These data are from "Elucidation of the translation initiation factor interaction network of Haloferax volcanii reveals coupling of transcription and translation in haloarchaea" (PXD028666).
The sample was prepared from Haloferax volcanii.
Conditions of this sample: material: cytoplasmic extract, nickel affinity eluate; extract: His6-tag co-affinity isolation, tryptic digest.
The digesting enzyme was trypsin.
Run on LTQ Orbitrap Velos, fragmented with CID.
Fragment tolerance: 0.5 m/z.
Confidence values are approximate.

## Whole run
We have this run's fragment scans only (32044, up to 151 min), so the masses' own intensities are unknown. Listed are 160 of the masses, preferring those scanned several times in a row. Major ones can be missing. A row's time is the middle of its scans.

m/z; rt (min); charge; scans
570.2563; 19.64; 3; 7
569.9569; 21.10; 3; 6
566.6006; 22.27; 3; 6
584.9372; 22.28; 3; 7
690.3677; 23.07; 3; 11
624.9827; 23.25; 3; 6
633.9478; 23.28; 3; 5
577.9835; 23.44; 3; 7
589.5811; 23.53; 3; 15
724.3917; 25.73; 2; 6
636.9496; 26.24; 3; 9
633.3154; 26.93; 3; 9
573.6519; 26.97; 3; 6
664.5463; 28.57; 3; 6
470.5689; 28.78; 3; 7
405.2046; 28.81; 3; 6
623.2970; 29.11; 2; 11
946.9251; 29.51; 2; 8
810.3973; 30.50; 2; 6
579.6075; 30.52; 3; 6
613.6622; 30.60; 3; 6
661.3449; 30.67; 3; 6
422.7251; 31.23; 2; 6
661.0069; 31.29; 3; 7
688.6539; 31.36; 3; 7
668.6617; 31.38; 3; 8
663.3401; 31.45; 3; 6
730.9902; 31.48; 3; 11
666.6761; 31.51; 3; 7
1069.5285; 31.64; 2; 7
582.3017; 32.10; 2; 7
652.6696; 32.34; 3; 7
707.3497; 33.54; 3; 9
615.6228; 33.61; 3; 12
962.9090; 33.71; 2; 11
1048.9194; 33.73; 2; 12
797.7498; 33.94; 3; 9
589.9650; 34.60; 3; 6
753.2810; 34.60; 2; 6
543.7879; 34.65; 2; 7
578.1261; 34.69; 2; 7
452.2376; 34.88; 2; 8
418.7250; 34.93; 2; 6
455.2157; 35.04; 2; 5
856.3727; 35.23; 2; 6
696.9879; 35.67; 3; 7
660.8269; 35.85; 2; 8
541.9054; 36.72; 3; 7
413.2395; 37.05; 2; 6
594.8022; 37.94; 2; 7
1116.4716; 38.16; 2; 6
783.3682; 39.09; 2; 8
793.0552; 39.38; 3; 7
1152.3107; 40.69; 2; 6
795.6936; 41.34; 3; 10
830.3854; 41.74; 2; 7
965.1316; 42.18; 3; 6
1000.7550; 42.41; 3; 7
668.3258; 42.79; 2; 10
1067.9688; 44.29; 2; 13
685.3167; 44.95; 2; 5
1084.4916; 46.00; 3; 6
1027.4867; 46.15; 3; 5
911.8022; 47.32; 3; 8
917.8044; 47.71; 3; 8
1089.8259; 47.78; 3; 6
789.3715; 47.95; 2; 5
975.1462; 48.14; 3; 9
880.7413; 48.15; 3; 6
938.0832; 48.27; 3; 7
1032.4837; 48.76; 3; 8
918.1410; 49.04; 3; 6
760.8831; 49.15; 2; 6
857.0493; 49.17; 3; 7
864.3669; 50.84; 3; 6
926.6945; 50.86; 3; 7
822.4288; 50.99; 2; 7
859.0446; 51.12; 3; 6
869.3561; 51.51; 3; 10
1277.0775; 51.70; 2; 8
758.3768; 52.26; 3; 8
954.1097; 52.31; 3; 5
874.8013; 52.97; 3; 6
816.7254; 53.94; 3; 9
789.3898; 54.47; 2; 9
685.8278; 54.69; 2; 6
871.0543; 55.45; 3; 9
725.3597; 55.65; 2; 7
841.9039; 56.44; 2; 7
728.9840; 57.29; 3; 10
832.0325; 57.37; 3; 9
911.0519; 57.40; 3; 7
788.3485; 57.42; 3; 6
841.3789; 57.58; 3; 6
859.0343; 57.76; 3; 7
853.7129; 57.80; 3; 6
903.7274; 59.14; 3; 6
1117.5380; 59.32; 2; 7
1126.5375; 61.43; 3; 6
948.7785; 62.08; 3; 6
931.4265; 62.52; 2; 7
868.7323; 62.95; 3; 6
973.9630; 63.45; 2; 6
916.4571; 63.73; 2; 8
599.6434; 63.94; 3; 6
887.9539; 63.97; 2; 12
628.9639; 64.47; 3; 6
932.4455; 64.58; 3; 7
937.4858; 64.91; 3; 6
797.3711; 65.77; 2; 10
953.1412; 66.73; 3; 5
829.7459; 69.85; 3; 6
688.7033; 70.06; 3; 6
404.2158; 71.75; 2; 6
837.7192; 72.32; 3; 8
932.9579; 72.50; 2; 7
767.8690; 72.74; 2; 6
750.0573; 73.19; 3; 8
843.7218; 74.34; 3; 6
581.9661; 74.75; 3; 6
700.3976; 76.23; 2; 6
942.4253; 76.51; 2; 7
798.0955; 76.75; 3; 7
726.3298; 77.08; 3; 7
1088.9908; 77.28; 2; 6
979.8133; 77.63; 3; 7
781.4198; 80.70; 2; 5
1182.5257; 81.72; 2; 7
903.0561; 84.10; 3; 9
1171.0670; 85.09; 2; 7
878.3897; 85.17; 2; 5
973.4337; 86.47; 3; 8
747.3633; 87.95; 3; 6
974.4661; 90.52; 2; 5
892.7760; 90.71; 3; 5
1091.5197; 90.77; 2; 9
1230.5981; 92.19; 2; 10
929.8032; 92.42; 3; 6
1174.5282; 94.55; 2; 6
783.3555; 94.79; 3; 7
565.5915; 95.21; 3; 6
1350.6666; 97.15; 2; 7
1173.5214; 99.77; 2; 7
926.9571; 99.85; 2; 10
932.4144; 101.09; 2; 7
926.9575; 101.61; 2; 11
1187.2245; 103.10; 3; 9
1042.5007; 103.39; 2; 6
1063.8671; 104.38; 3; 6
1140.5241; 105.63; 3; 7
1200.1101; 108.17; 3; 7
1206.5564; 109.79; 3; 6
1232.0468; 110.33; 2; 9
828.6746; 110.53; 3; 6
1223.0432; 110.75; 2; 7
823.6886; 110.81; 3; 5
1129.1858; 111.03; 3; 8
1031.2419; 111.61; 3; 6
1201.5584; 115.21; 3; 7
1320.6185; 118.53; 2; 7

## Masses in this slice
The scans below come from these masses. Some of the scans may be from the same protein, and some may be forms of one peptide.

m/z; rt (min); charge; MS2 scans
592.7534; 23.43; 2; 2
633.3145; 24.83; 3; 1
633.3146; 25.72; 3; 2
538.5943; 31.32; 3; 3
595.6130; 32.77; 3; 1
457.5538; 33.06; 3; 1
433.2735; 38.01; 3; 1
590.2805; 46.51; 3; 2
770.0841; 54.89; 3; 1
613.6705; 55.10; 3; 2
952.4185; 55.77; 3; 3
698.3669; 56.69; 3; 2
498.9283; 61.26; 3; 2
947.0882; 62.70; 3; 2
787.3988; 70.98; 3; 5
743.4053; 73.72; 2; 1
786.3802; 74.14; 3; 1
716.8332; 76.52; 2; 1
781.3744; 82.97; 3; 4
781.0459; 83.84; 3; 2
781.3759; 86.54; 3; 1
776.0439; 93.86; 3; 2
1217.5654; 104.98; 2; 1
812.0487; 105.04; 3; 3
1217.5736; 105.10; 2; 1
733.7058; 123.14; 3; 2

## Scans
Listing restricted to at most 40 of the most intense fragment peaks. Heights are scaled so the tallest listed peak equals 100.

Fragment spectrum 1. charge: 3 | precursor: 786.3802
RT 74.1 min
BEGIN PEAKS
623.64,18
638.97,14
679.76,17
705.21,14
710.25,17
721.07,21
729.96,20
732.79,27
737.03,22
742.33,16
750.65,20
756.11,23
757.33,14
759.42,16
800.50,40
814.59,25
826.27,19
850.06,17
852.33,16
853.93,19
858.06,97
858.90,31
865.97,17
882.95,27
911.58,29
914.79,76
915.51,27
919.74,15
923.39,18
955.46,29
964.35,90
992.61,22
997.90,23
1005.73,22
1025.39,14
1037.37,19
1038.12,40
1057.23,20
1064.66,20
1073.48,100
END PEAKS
Peak labels: 923.39 is y(8); 1037.37 is y(9); 800.50 is y(14)²⁺; 858.06 is y(15)²⁺; 914.79 is y(16)²⁺; 964.35 is y(17)²⁺; 1073.48 is y(19)²⁺; 992.61 is b(18)²⁺
Rank 1: LVAM[Oxidation]VLDAATRYNGM[Oxidation]DETAQR, high, 90%

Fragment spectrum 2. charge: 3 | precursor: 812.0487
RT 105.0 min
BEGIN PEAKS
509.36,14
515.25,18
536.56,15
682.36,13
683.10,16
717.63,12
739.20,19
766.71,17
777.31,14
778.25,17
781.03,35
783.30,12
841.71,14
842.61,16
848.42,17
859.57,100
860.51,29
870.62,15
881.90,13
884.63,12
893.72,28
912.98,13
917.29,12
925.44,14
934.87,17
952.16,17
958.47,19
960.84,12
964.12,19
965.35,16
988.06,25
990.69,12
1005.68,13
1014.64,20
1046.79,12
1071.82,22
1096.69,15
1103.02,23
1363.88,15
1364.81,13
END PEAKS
Peak labels: 958.47 is y(9); 1071.82 is y(10); 536.56 is y(10)²⁺; 960.84 is y(18)²⁺; 515.25 is b(5); 717.63 is b(7); 848.42 is b(8); 682.36 is b(13)²⁺; 739.20 is b(14)²⁺; 859.57 is y(8) or y(16)²⁺
Rank 1: TTQIAAMMDDEGVLVGNDNNLGR, high, 90%

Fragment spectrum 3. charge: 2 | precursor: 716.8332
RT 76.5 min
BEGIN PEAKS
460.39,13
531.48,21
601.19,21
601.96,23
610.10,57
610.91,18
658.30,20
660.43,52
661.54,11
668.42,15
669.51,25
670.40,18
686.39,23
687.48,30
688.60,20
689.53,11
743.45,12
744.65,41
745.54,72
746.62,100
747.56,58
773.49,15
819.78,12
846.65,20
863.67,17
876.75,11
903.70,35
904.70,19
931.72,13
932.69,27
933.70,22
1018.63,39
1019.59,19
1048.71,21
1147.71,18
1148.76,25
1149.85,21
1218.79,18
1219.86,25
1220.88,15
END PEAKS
Peak labels: 460.39 is y(4); 531.48 is y(5); 660.43 is y(6); 846.65 is y(7); 903.70 is y(8); 1018.63 is y(9); 1147.71 is y(10); 1218.79 is y(11); 610.10 is y(11)²⁺; 773.49 is b(7); 661.54 is y(6) isotope; 904.70 is y(8) isotope; 1019.59 is y(9) isotope
Rank 1: DVAEDGWEADVVK, very high, 99%

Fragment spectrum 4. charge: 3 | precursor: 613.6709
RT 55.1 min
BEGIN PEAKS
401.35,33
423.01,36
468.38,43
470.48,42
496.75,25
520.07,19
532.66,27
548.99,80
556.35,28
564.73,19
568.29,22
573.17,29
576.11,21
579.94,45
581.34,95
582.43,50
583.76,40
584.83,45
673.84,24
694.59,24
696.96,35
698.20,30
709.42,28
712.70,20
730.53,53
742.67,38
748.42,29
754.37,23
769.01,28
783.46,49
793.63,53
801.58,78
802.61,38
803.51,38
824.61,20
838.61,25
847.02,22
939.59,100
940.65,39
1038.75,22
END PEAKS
Peak labels: 730.53 is y(6); 801.58 is y(7); 401.35 is y(7)²⁺; 793.63 is y(14)²⁺; 468.38 is b(4); 581.34 is b(5); 709.42 is b(6); 824.61 is b(7); 939.59 is b(8); 470.48 is b(8)²⁺; 520.07 is b(9)²⁺; 847.02 is b(15)²⁺; 802.61 is y(7) isotope; 940.65 is b(8) isotope
Rank 1: RPDVLQDDVAEVKVQK, very high, 99%

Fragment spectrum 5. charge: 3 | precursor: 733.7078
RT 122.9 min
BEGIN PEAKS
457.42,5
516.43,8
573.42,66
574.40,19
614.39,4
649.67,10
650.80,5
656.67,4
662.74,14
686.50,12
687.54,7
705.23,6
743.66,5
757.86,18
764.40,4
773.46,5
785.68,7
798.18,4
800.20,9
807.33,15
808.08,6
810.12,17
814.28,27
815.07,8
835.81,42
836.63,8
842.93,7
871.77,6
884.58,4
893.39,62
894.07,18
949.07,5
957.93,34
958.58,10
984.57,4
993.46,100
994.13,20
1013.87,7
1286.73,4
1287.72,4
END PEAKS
Peak labels: 516.43 is y(5); 573.42 is y(6); 686.50 is y(7); 785.68 is y(8); 457.42 is y(9)²⁺; 649.67 is y(13)²⁺; 807.33 is y(15)²⁺; 835.81 is y(16)²⁺; 893.39 is y(17)²⁺; 957.93 is y(18)²⁺; 993.46 is y(19)²⁺; 662.74 is y(19)³⁺; 773.46 is b(7); 1286.73 is b(12); 757.86 is b(14)²⁺; 814.28 is b(15)²⁺; 798.18 is y(15)-H2O²⁺; 574.40 is y(6) isotope; 687.54 is y(7) isotope; 1287.72 is b(12) isotope
Rank 1: DVAEDGWEADVVKVLGGGQVR, very high, 99%

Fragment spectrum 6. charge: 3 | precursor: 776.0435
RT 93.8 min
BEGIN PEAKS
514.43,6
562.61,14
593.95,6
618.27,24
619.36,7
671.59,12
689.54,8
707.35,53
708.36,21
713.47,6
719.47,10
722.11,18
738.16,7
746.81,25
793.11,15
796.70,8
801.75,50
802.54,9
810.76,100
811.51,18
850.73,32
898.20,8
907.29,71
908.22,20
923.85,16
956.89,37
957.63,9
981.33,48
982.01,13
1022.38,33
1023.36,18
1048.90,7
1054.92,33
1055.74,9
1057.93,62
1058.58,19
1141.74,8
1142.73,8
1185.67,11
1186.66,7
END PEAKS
Peak labels: 719.47 is y(6); 1185.67 is y(10); 671.59 is y(11)²⁺; 722.11 is y(12)²⁺; 793.11 is y(14)²⁺; 956.89 is y(17)²⁺; 1057.93 is y(19)²⁺; 514.43 is b(5); 1141.74 is b(11); 898.20 is y(16)-H2O²⁺; 562.61 is b(11)-H2O²⁺; 850.73 is y(15)²⁺ or y(7); 907.29 is y(16)²⁺ or y(8); 1022.38 is y(18)²⁺ or y(9); 1186.66 is y(10) isotope
Rank 1: LVAMVLDAATRYN[Deamidated]GMDETAQR, very low, 30% / LVAMVLDAATRYNGMDETAQ[Deamidated]R, very low, 25%

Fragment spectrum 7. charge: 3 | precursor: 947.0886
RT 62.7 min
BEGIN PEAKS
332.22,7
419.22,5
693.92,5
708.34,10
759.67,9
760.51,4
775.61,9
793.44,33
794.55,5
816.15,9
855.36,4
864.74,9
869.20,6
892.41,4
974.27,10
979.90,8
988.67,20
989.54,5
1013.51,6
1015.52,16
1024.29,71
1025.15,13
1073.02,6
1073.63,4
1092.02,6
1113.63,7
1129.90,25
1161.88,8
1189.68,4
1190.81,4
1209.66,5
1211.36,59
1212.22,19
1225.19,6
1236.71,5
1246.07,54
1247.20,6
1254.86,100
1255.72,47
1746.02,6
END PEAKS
Peak labels: 332.22 is y(3); 419.22 is y(4); 793.44 is y(7); 864.74 is y(8); 1209.66 is y(11); 693.92 is b(14)²⁺; 759.67 is b(15)²⁺; 816.15 is b(16)²⁺; 988.67 is b(19)²⁺; 1024.29 is b(20)²⁺; 1129.90 is b(22)²⁺; 1211.36 is b(23)²⁺; 1254.86 is b(24)²⁺; 869.20 is b(25)³⁺; 794.55 is y(7) isotope
Rank 1: VSAAGQTEGHPHDVMITDEAPNYSPSE, high, 90%

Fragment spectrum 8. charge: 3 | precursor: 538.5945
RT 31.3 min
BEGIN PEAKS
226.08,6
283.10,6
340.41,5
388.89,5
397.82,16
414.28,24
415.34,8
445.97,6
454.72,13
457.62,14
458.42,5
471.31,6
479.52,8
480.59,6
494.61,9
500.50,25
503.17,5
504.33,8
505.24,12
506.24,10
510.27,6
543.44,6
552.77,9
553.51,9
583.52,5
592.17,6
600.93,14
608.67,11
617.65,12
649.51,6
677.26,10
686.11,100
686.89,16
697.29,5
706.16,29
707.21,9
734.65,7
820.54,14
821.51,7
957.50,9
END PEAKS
Peak labels: 414.28 is y(4); 543.44 is y(5); 820.54 is y(7); 957.50 is y(8); 479.52 is y(8)²⁺; 552.77 is y(9)²⁺; 617.65 is y(10)²⁺; 686.11 is y(11)²⁺; 457.62 is y(11)³⁺; 500.50 is y(12)³⁺; 510.27 is b(4); 397.82 is b(6)²⁺; 454.72 is b(7)²⁺; 600.93 is b(9)²⁺; 649.51 is b(10)²⁺; 734.65 is b(12)²⁺; 226.08 is b(2)-H2O; 388.89 is b(6)-H2O²⁺; 706.16 is b(11)²⁺ or y(6); 415.34 is y(4) isotope; 821.51 is y(7) isotope
Rank 1: DKHEFHNYEPLGK, very high, 99%

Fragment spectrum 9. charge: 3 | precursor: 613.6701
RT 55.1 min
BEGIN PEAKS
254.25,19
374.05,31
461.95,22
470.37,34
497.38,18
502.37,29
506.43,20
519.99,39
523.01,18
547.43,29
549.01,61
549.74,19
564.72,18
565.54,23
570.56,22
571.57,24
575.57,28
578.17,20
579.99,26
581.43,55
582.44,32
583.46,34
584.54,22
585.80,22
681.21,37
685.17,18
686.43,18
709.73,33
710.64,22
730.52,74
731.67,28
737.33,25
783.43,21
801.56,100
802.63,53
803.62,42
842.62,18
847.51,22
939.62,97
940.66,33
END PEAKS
The same precursor as scan 4 and at about the same time. The peaks in common include scan 4's b(5), b(8), b(8)²⁺, b(9)²⁺, y(6) and y(7).
Peak labels: 502.37 is y(4); 730.52 is y(6); 801.56 is y(7); 686.43 is y(12)²⁺; 254.25 is b(2); 581.43 is b(5); 939.62 is b(8); 470.37 is b(8)²⁺; 519.99 is b(9)²⁺; 583.46 is y(5)-H2O; 731.67 is y(6) isotope; 802.63 is y(7) isotope; 940.66 is b(8) isotope
Rank 1: RPDVLQDDVAEVKVQK, very high, 99%

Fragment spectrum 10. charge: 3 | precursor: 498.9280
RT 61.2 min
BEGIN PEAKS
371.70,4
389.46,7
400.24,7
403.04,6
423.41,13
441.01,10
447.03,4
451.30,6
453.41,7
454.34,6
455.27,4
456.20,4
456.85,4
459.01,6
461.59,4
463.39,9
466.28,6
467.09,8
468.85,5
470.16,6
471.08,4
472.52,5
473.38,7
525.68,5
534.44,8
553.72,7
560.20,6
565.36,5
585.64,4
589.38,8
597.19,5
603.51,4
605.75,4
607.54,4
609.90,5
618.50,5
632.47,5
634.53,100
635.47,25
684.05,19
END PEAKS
Peak labels: 634.53 is y(10)²⁺; 423.41 is y(10)³⁺; 684.05 is y(11)²⁺; 441.01 is b(11)³⁺
Rank 1: KVPYDDFDALRR, low, 60%

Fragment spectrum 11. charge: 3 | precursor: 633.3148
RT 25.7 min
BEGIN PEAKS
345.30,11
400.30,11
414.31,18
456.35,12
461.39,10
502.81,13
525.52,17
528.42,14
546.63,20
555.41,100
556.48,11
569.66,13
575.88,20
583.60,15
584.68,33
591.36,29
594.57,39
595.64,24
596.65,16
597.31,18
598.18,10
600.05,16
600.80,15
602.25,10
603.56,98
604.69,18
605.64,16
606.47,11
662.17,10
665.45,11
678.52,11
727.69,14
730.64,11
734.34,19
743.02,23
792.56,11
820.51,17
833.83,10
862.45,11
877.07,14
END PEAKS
Compared with scan 8, the neutral mass is about 284.16 Da heavier. Shared peaks include that scan's y(4) and y(7). Moved by the same mass, divided by the ion's charge: scan 8's b(9)²⁺ to 743.02 (b(12)²⁺ here).
Peak labels: 414.31 is y(4); 820.51 is y(7); 400.30 is b(4); 528.42 is b(5); 665.45 is b(6); 678.52 is b(11)²⁺; 743.02 is b(12)²⁺
Rank 1: AGRDKHEFHNYEPLGK, high, 90%

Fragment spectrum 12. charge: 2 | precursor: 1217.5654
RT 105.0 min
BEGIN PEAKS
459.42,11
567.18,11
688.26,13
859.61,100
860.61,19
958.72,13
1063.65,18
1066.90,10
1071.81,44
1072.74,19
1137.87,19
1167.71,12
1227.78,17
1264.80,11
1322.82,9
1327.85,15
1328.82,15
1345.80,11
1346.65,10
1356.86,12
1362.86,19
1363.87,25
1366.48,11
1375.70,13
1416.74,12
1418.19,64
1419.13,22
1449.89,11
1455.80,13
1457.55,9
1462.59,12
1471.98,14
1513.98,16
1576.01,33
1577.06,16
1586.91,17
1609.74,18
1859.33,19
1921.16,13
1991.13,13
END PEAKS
Peak labels: 459.42 is y(4); 859.61 is y(8); 958.72 is y(9); 1071.81 is y(10); 1227.78 is y(12); 1356.86 is y(13); 1471.98 is y(14); 1586.91 is y(15); 1991.13 is y(19); 1264.80 is b(12); 1363.87 is b(13); 1576.01 is b(15); 1345.80 is b(13)-H2O; 860.61 is y(8) isotope; 1072.74 is y(10) isotope; 1346.65 is b(13)-H2O isotope; 1577.06 is b(15) isotope
Rank 1: TTQIAAMMDDEGVLVGNDNNLGR, very high, 99%

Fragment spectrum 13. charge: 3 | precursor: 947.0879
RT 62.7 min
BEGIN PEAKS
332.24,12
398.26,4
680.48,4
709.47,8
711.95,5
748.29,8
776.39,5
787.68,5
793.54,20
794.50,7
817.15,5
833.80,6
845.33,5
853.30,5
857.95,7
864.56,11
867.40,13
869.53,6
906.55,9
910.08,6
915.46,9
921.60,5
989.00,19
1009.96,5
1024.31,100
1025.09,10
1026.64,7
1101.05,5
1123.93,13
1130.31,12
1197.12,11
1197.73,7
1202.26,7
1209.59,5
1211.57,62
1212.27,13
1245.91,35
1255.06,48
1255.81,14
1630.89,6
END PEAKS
Same precursor as scan 7 and at about the same time. Recurring here: that scan's b(20)²⁺, b(24)²⁺, b(25)³⁺, y(3), y(7), y(8) and y(11).
Peak labels: 332.24 is y(3); 793.54 is y(7); 864.56 is y(8); 1209.59 is y(11); 680.48 is y(18)³⁺; 1630.89 is b(16); 1024.31 is b(20)²⁺; 1255.06 is b(24)²⁺; 869.53 is b(25)³⁺; 921.60 is b(10)-NH3; 1202.26 is b(23)-H2O²⁺; 1245.91 is b(24)-H2O²⁺; 794.50 is y(7) isotope
Rank 1: VSAAGQTEGHPHDVMITDEAPNYSPSE, low, 60%

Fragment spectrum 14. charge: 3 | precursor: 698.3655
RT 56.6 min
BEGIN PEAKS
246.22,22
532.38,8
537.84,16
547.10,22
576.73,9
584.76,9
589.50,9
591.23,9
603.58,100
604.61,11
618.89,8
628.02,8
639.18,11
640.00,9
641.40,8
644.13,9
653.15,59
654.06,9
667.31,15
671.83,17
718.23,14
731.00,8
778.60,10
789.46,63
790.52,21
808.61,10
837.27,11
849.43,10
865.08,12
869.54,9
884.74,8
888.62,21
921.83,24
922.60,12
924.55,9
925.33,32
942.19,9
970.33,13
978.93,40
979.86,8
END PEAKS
Peak labels: 246.22 is y(2); 789.46 is y(7); 888.62 is y(8); 921.83 is y(17)²⁺; 978.93 is y(18)²⁺; 778.60 is b(7); 547.10 is b(10)²⁺; 924.55 is b(17)²⁺; 644.13 is b(12)-H2O²⁺; 603.58 is y(5) or b(11)²⁺; 653.15 is b(12)²⁺ or y(18)³⁺; 790.52 is y(7) isotope
Rank 1: HNAERLGVTNLVVSNQDAR, high, 90%

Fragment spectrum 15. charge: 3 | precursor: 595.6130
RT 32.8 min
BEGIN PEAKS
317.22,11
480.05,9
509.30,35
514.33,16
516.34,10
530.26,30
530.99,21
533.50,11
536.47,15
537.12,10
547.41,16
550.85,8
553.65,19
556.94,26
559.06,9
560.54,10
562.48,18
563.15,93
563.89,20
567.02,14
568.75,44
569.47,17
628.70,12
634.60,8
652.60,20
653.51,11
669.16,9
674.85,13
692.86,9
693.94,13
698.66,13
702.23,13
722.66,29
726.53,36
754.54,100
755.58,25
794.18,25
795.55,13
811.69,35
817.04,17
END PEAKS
Peak labels: 516.34 is y(4); 480.05 is y(8)²⁺; 530.26 is y(9)²⁺; 652.60 is y(11)²⁺; 754.54 is y(13)²⁺; 811.69 is y(14)²⁺; 317.22 is b(3)-H2O
Rank 1: YNGM[Oxidation]DETAQRSLVER, high, 90%

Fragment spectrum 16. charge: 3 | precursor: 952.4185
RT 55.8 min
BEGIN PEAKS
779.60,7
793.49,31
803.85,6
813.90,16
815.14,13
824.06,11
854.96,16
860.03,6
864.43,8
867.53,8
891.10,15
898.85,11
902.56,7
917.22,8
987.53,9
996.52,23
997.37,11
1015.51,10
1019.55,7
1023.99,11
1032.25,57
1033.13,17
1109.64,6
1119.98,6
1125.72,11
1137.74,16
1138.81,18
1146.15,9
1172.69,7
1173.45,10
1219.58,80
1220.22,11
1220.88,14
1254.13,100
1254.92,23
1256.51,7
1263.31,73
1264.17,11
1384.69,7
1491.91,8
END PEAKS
Compared with scan 7, the neutral mass is about 15.99 Da heavier. Shared peaks include scan 7's y(7) and y(8). Shifted by that mass, divided by the ion's charge: scan 7's b(16)²⁺ to 824.06, b(19)²⁺ to 996.52, b(20)²⁺ to 1032.25, b(22)²⁺ to 1137.74.
Peak labels: 793.49 is y(7); 864.43 is y(8); 1172.69 is b(12); 824.06 is b(16)²⁺; 996.52 is b(19)²⁺; 1032.25 is b(20)²⁺; 1137.74 is b(22)²⁺; 987.53 is b(19)-H2O²⁺
Rank 1: VSAAGQTEGHPHDVM[Oxidation]ITDEAPNYSPSE, low, 60%

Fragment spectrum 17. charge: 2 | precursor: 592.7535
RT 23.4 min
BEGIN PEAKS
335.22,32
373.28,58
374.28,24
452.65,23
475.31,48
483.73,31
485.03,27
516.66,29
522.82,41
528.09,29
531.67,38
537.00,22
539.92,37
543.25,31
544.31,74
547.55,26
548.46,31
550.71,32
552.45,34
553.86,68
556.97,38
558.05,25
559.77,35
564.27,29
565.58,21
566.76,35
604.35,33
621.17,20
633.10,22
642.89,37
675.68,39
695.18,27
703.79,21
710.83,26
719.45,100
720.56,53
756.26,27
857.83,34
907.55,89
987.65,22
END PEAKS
Peak labels: 374.28 is y(3); 475.31 is y(4); 604.35 is y(5); 719.45 is y(6); 907.55 is y(8); 335.22 is b(3); 564.27 is b(5)-NH3; 720.56 is y(6) isotope
Rank 1: YNGMDETAQR, very high, 99%

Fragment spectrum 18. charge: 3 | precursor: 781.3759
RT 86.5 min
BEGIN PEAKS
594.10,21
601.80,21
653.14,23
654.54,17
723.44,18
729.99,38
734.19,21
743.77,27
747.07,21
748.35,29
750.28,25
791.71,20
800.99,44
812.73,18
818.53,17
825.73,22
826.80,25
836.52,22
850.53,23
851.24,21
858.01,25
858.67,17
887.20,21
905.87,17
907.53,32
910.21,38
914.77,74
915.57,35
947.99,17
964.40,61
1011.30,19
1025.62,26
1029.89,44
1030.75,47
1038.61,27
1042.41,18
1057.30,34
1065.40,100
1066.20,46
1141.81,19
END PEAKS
Against scan 1, the neutral mass is about 15.01 Da lighter. Shared peaks include scan 1's y(14)²⁺, y(16)²⁺ and y(17)²⁺.
Peak labels: 1038.61 is y(9); 729.99 is y(12)²⁺; 800.99 is y(14)²⁺; 858.67 is y(15)²⁺; 914.77 is y(16)²⁺; 964.40 is y(17)²⁺; 1029.89 is y(18)²⁺; 1065.40 is y(19)²⁺; 1141.81 is b(11); 653.14 is b(12)²⁺; 812.73 is b(15)²⁺
Rank 1: LVAMVLDAATRYN[Deamidated]GM[Oxidation]DETAQR, moderate, 80% / LVAMVLDAATRYNGM[Oxidation]DETAQ[Deamidated]R, very low, 10%

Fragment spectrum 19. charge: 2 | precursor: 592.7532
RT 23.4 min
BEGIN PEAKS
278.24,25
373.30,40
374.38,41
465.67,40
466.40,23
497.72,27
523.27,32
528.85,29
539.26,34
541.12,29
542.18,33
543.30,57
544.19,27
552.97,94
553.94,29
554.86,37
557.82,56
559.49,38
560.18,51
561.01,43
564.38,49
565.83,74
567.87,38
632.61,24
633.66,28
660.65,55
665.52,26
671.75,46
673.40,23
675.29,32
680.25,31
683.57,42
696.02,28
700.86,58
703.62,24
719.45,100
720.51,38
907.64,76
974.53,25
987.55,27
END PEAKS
The same precursor as scan 17 and at about the same time. Shared peaks include that scan's y(3), y(6) and y(8).
Peak labels: 374.38 is y(3); 719.45 is y(6); 907.64 is y(8); 278.24 is b(2); 466.40 is b(4); 720.51 is y(6) isotope
Rank 1: YNGMDETAQR, high, 85%

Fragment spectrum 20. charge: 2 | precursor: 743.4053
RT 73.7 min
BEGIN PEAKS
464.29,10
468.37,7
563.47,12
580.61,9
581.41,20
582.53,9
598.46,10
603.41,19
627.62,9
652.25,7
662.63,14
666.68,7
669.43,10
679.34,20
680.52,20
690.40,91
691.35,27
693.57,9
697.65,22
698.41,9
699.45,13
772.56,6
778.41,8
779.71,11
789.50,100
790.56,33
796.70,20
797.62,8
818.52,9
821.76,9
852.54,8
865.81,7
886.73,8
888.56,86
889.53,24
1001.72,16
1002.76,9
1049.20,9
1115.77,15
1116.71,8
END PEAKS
Peak labels: 603.41 is y(5); 690.40 is y(6); 789.50 is y(7); 888.56 is y(8); 1001.72 is y(9); 1115.77 is y(10); 598.46 is b(6); 697.65 is b(7); 796.70 is b(8); 772.56 is y(7)-NH3; 468.37 is b(5)-NH3; 581.41 is b(6)-NH3; 865.81 is b(9)-H2O; 582.53 is b(6)-NH3 isotope; 691.35 is y(6) isotope; 790.56 is y(7) isotope; 797.62 is b(8) isotope; 889.53 is y(8) isotope; 1002.76 is y(9) isotope; 1116.71 is y(10) isotope
Rank 1: LGVTNLVVSNQDAR, high, 90%

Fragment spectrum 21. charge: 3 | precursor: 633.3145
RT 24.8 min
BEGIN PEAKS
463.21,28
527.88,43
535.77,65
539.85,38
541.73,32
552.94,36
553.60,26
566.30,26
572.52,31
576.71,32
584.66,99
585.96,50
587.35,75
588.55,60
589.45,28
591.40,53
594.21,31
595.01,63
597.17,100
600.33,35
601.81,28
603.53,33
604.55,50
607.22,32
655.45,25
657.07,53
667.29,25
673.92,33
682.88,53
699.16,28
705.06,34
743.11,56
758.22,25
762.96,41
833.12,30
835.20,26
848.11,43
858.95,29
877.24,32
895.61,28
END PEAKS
Compared with scan 8, the neutral mass is about 284.16 Da heavier. Shared peaks include that scan's y(9)²⁺. Shifted by that mass, divided by the ion's charge: that scan's b(6)²⁺ to 539.85 (b(9)²⁺ here), b(7)²⁺ to 597.17 (b(10)²⁺ here), b(9)²⁺ to 743.11 (b(12)²⁺ here).
Peak labels: 552.94 is y(9)²⁺; 539.85 is b(9)²⁺; 597.17 is b(10)²⁺; 743.11 is b(12)²⁺; 848.11 is b(14)²⁺
Rank 1: AGRDKHEFHNYEPLGK, high, 90%

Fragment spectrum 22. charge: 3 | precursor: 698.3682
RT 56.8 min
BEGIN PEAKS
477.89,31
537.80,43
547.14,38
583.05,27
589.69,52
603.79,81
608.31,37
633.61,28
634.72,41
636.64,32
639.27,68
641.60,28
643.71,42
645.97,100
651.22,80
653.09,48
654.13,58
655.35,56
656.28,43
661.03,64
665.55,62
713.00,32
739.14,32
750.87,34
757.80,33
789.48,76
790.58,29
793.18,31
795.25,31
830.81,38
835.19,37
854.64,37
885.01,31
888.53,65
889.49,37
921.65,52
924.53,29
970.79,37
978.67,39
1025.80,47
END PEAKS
Same precursor as scan 14 and at about the same time. Recurring here: that scan's b(10)²⁺, b(17)²⁺, y(7), y(8) and y(17)²⁺.
Peak labels: 789.48 is y(7); 888.53 is y(8); 921.65 is y(17)²⁺; 608.31 is b(5); 547.14 is b(10)²⁺; 924.53 is b(17)²⁺; 653.09 is b(12)²⁺ or y(18)³⁺; 978.67 is y(18)²⁺ or b(9); 790.58 is y(7) isotope; 889.49 is y(8) isotope
Rank 1: HNAERLGVTNLVVSNQDAR, high, 90%

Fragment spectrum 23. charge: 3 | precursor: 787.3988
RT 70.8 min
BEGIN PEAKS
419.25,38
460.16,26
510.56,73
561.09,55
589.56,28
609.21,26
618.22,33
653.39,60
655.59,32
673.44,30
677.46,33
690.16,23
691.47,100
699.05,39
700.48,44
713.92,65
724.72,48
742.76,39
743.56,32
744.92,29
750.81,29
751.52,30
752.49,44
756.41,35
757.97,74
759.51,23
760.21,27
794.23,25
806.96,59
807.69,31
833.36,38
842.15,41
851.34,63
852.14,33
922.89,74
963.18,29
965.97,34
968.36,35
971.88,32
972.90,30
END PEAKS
Peak labels: 922.89 is y(17)²⁺; 653.39 is b(5); 561.09 is b(9)²⁺; 589.56 is b(10)²⁺; 618.22 is b(11)²⁺; 691.47 is b(12)²⁺; 851.34 is b(15)²⁺; 757.97 is b(20)³⁺; 419.25 is y(4) or b(3); 510.56 is b(8)²⁺ or b(13)³⁺; 609.21 is b(11)-H2O²⁺ or b(11)-NH3²⁺; 971.88 is y(18)²⁺ or b(17)²⁺
Rank 1: RVYPHHNDTGGFFTAKLEVTA, very high, 99%

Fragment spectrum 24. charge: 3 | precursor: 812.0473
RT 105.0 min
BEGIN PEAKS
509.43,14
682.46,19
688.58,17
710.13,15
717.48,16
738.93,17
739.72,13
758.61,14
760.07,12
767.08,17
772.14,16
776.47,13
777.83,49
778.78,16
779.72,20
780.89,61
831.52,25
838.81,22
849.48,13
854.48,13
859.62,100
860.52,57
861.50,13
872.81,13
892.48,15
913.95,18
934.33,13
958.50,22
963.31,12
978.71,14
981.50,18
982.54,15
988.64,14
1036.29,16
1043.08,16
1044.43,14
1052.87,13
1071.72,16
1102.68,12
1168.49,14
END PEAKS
Same precursor as scan 2 and at about the same time. Recurring here: that scan's b(7), b(13)²⁺, b(14)²⁺, y(9) and y(10).
Peak labels: 688.58 is y(6); 958.50 is y(9); 1071.72 is y(10); 1052.87 is y(20)²⁺; 717.48 is b(7); 682.46 is b(13)²⁺; 738.93 is b(14)²⁺; 988.64 is b(19)²⁺; 831.52 is b(8)-NH3; 779.72 is b(15)-H2O²⁺; 859.62 is y(8) or y(16)²⁺
Rank 1: TTQIAAMMDDEGVLVGNDNNLGR, high, 90%

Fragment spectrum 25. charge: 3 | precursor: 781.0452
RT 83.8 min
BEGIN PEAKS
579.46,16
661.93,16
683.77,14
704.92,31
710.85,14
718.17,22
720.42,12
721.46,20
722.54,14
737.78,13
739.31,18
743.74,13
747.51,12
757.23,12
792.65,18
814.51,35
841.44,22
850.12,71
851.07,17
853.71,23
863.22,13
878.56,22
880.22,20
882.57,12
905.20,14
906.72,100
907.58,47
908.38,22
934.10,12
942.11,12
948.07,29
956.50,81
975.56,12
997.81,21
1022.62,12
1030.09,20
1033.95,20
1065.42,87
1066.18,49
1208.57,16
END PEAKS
Relative to scan 1, this peptide measures about 16.00 Da lighter. Shifted by that mass, divided by the ion's charge: that scan's y(14)²⁺ to 792.65, y(15)²⁺ to 850.12, y(16)²⁺ to 906.72, y(19)²⁺ to 1065.42.
Peak labels: 721.46 is y(12)²⁺; 757.23 is y(13)²⁺; 792.65 is y(14)²⁺; 850.12 is y(15)²⁺; 906.72 is y(16)²⁺; 1065.42 is y(19)²⁺; 579.46 is b(11)²⁺; 718.17 is b(13)²⁺; 934.10 is b(17)²⁺; 882.57 is b(9)-H2O; 975.56 is b(18)-H2O²⁺
Rank 1: LVAM[Oxidation]VLDAATRYNGMDETAQR, high, 90%

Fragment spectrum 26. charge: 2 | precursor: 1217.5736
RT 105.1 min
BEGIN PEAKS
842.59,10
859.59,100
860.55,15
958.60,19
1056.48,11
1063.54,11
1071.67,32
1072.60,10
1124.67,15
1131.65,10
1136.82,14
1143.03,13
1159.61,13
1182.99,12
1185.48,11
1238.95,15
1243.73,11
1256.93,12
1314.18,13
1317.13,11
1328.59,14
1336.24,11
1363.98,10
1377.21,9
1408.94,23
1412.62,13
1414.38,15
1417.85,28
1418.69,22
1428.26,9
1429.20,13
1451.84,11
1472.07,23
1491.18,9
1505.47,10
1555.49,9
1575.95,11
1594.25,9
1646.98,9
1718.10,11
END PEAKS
Same precursor as scan 12 and at about the same time. The peaks in common include scan 12's b(15), y(8), y(9) and y(10).
Peak labels: 859.59 is y(8); 958.60 is y(9); 1071.67 is y(10); 1575.95 is b(15); 842.59 is y(8)-NH3; 860.55 is y(8) isotope; 1072.60 is y(10) isotope
Rank 1: TTQIAAMMDDEGVLVGNDNNLGR, low, 60%

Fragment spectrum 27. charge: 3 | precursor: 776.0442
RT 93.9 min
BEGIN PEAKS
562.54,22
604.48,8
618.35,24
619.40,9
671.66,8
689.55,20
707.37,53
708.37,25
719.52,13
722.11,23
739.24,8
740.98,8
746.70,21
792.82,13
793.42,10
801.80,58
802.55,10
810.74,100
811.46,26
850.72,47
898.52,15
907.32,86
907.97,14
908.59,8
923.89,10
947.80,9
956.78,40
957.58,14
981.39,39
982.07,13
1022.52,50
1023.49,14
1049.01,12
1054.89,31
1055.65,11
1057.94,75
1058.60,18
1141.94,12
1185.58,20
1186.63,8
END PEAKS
Peak labels: 604.48 is y(5); 719.52 is y(6); 1022.52 is y(9); 1185.58 is y(10); 671.66 is y(11)²⁺; 722.11 is y(12)²⁺; 792.82 is y(14)²⁺; 850.72 is y(15)²⁺; 956.78 is y(17)²⁺; 1057.94 is y(19)²⁺; 739.24 is b(14)²⁺; 562.54 is b(11)-H2O²⁺; 907.32 is y(8) or y(16)²⁺; 1023.49 is y(9) isotope; 1186.63 is y(10) isotope
Rank 1: LVAMVLDAATRYN[Deamidated]GMDETAQR, moderate, 70%

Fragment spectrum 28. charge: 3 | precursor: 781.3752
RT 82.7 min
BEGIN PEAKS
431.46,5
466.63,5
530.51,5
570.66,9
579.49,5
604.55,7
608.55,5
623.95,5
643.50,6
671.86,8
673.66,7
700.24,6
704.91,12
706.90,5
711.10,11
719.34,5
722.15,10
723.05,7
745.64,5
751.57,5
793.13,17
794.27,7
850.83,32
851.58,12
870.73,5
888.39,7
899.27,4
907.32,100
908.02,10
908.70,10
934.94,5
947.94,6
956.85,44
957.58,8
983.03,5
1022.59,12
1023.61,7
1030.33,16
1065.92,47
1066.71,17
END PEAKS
Compared with scan 25, this peptide measures about 0.99 Da heavier. Shared peaks include that scan's b(11)²⁺, y(14)²⁺ and y(19)²⁺.
Peak labels: 604.55 is y(5); 719.34 is y(6); 1022.59 is y(9); 722.15 is y(12)²⁺; 793.13 is y(14)²⁺; 850.83 is y(15)²⁺; 956.85 is y(17)²⁺; 1030.33 is y(18)²⁺; 1065.92 is y(19)²⁺; 711.10 is y(19)³⁺; 431.46 is b(4); 530.51 is b(5); 643.50 is b(6); 579.49 is b(11)²⁺; 704.91 is y(19)-H2O³⁺; 570.66 is b(11)-H2O²⁺; 907.32 is y(16)²⁺ or y(8); 1023.61 is y(9) isotope
Rank 1: LVAM[Oxidation]VLDAATRYN[Deamidated]GMDETAQR, low, 60% / LVAM[Oxidation]VLDAATRYNGMDETAQ[Deamidated]R, very low, 10%

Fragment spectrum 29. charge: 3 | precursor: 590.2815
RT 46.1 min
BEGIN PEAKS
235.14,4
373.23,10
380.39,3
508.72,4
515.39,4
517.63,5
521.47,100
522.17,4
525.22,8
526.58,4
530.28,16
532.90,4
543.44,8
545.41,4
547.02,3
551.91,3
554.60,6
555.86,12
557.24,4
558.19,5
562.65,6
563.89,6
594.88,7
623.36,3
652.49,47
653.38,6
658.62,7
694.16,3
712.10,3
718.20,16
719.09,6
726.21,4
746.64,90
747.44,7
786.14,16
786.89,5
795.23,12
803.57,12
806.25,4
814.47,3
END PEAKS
Compared with scan 15, the neutral mass is about 15.99 Da lighter. Shared peaks include that scan's y(9)²⁺ and y(11)²⁺. Shifted by that mass, divided by the ion's charge: scan 15's y(13)²⁺ to 746.64, y(14)²⁺ to 803.57.
Peak labels: 530.28 is y(9)²⁺; 594.88 is y(10)²⁺; 652.49 is y(11)²⁺; 718.20 is y(12)²⁺; 746.64 is y(13)²⁺; 803.57 is y(14)²⁺; 521.47 is y(9)-H2O²⁺
Rank 1: YNGMDETAQRSLVER, very high, 99%

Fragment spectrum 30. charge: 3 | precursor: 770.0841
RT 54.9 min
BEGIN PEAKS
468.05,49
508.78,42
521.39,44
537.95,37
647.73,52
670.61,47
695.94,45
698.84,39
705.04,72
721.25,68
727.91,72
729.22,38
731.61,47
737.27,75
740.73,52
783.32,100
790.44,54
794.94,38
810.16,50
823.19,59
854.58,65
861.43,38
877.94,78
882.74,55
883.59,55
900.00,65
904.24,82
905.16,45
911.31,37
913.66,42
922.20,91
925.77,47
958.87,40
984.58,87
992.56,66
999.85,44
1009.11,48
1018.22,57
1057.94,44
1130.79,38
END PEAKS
Peak labels: nothing assigned
Rank 1: no reliable match

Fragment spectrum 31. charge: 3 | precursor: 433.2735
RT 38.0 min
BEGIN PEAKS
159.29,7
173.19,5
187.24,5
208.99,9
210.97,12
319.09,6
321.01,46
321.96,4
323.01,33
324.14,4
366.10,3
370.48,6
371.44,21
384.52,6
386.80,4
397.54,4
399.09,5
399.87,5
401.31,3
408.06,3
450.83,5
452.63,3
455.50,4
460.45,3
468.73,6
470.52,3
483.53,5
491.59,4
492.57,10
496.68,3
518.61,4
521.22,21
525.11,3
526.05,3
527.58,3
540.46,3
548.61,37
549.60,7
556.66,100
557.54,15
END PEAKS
Peak labels: 492.57 is y(8)²⁺; 521.22 is y(9)²⁺; 556.66 is y(10)²⁺; 187.24 is b(2); 371.44 is b(8)²⁺ or y(10)³⁺
Rank 1: SVAGIQKGILRR, high, 90%

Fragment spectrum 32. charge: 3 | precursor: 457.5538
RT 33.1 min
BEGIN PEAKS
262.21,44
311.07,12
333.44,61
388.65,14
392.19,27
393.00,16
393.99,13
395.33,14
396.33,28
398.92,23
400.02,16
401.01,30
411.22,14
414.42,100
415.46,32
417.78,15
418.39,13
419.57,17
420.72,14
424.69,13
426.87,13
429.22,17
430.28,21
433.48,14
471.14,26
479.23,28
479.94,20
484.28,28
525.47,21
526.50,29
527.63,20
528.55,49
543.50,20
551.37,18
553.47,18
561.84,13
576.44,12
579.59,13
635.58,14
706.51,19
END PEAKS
Against scan 8, the neutral mass is about 243.12 Da lighter. The peaks in common include scan 8's y(4) and y(5). Moved by the same mass, divided by the ion's charge: scan 8's b(7)²⁺ to 333.44 (b(5)²⁺ here).
Peak labels: 414.42 is y(4); 543.50 is y(5); 706.51 is y(6); 551.37 is b(4); 333.44 is b(5)²⁺; 396.33 is b(3)-H2O or y(4)-H2O; 479.23 is b(7)²⁺ or y(8)²⁺; 415.46 is y(4) isotope
Rank 1: HEFHNYEPLGK, very high, 98%

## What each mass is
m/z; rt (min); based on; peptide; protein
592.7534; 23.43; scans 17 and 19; YNGMDETAQR; Aldo/keto reductase (A0A8T5CLV1)
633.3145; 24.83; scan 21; AGRDKHEFHNYEPLGK; rpl15
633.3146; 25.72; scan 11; AGRDKHEFHNYEPLGK; rpl15
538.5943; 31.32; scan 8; DKHEFHNYEPLGK; rpl15
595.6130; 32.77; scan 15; YNGM[Oxidation]DETAQRSLVER; Aldo/keto reductase (A0A8T5CLV1)
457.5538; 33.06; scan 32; HEFHNYEPLGK; rpl15
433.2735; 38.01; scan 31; SVAGIQKGILRR; NOL1/NOP2/sun family putative RNA methylase (A0A558GET3)
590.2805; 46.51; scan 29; YNGMDETAQRSLVER; Aldo/keto reductase (A0A8T5CLV1)
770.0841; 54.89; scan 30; unassigned; -
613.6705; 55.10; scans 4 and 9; RPDVLQDDVAEVKVQK; rpl15
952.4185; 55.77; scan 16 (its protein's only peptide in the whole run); VSAAGQTEGHPHDVM[Oxidation]ITDEAPNYSPSE (uncertain); guaB1, if the peptide is right (rests on one peptide)
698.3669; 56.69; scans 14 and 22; HNAERLGVTNLVVSNQDAR; NOL1/NOP2/sun family putative RNA methylase (A0A558GET3)
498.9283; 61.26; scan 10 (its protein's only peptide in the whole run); KVPYDDFDALRR (uncertain); HAD family hydrolase (A0A8T5C2A4), if the peptide is right (rests on one peptide)
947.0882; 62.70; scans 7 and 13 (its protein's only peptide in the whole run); VSAAGQTEGHPHDVMITDEAPNYSPSE; guaB1 (rests on one peptide)
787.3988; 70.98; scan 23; RVYPHHNDTGGFFTAKLEVTA; NOL1/NOP2/sun family putative RNA methylase (A0A558GET3)
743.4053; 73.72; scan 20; LGVTNLVVSNQDAR; NOL1/NOP2/sun family putative RNA methylase (A0A558GET3)
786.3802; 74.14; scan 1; LVAM[Oxidation]VLDAATRYNGM[Oxidation]DETAQR; Aldo/keto reductase (A0A8T5CLV1)
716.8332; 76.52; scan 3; DVAEDGWEADVVK; rpl15
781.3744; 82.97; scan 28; LVAM[Oxidation]VLDAATRYN[Deamidated]GMDETAQR (uncertain); Aldo/keto reductase (A0A8T5CLV1), if the peptide is right
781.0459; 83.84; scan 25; LVAM[Oxidation]VLDAATRYNGMDETAQR; Aldo/keto reductase (A0A8T5CLV1)
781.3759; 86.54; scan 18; LVAMVLDAATRYN[Deamidated]GM[Oxidation]DETAQR (site uncertain); Aldo/keto reductase (A0A8T5CLV1)
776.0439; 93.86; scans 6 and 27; LVAMVLDAATRYN[Deamidated]GMDETAQR (uncertain); Aldo/keto reductase (A0A8T5CLV1), if the peptide is right
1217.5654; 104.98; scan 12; TTQIAAMMDDEGVLVGNDNNLGR; NOL1/NOP2/sun family putative RNA methylase (A0A558GET3)
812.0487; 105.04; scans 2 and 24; TTQIAAMMDDEGVLVGNDNNLGR; NOL1/NOP2/sun family putative RNA methylase (A0A558GET3)
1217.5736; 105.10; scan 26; TTQIAAMMDDEGVLVGNDNNLGR (uncertain); NOL1/NOP2/sun family putative RNA methylase (A0A558GET3), if the peptide is right
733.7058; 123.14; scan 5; DVAEDGWEADVVKVLGGGQVR; rpl15

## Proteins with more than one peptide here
- Scans 1, 15, 17, 18, 19, 25 and 29: 3 peptides of Aldo/keto reductase (JK351_04475, A0A8T5CLV1). These scans cover residues 255-280 of its 294 residues. Scans 6, 27 and 28 may belong here too.
- Scans 2, 12, 14, 20, 22, 23, 24 and 31: 5 peptides of NOL1/NOP2/sun family putative RNA methylase (FQA18_02130, A0A558GET3). These scans cover residues 113-135, 141-159, 212-223 and 293-313 of its 313 residues. Scan 26 may belong here too.
- Scans 3, 4, 5, 8, 9, 11, 21 and 32: 6 peptides of Large ribosomal subunit protein uL15 (rpl15, A0A6C0UYD0). These scans cover residues 34-49, 54-69 and 96-116 of its 165 residues.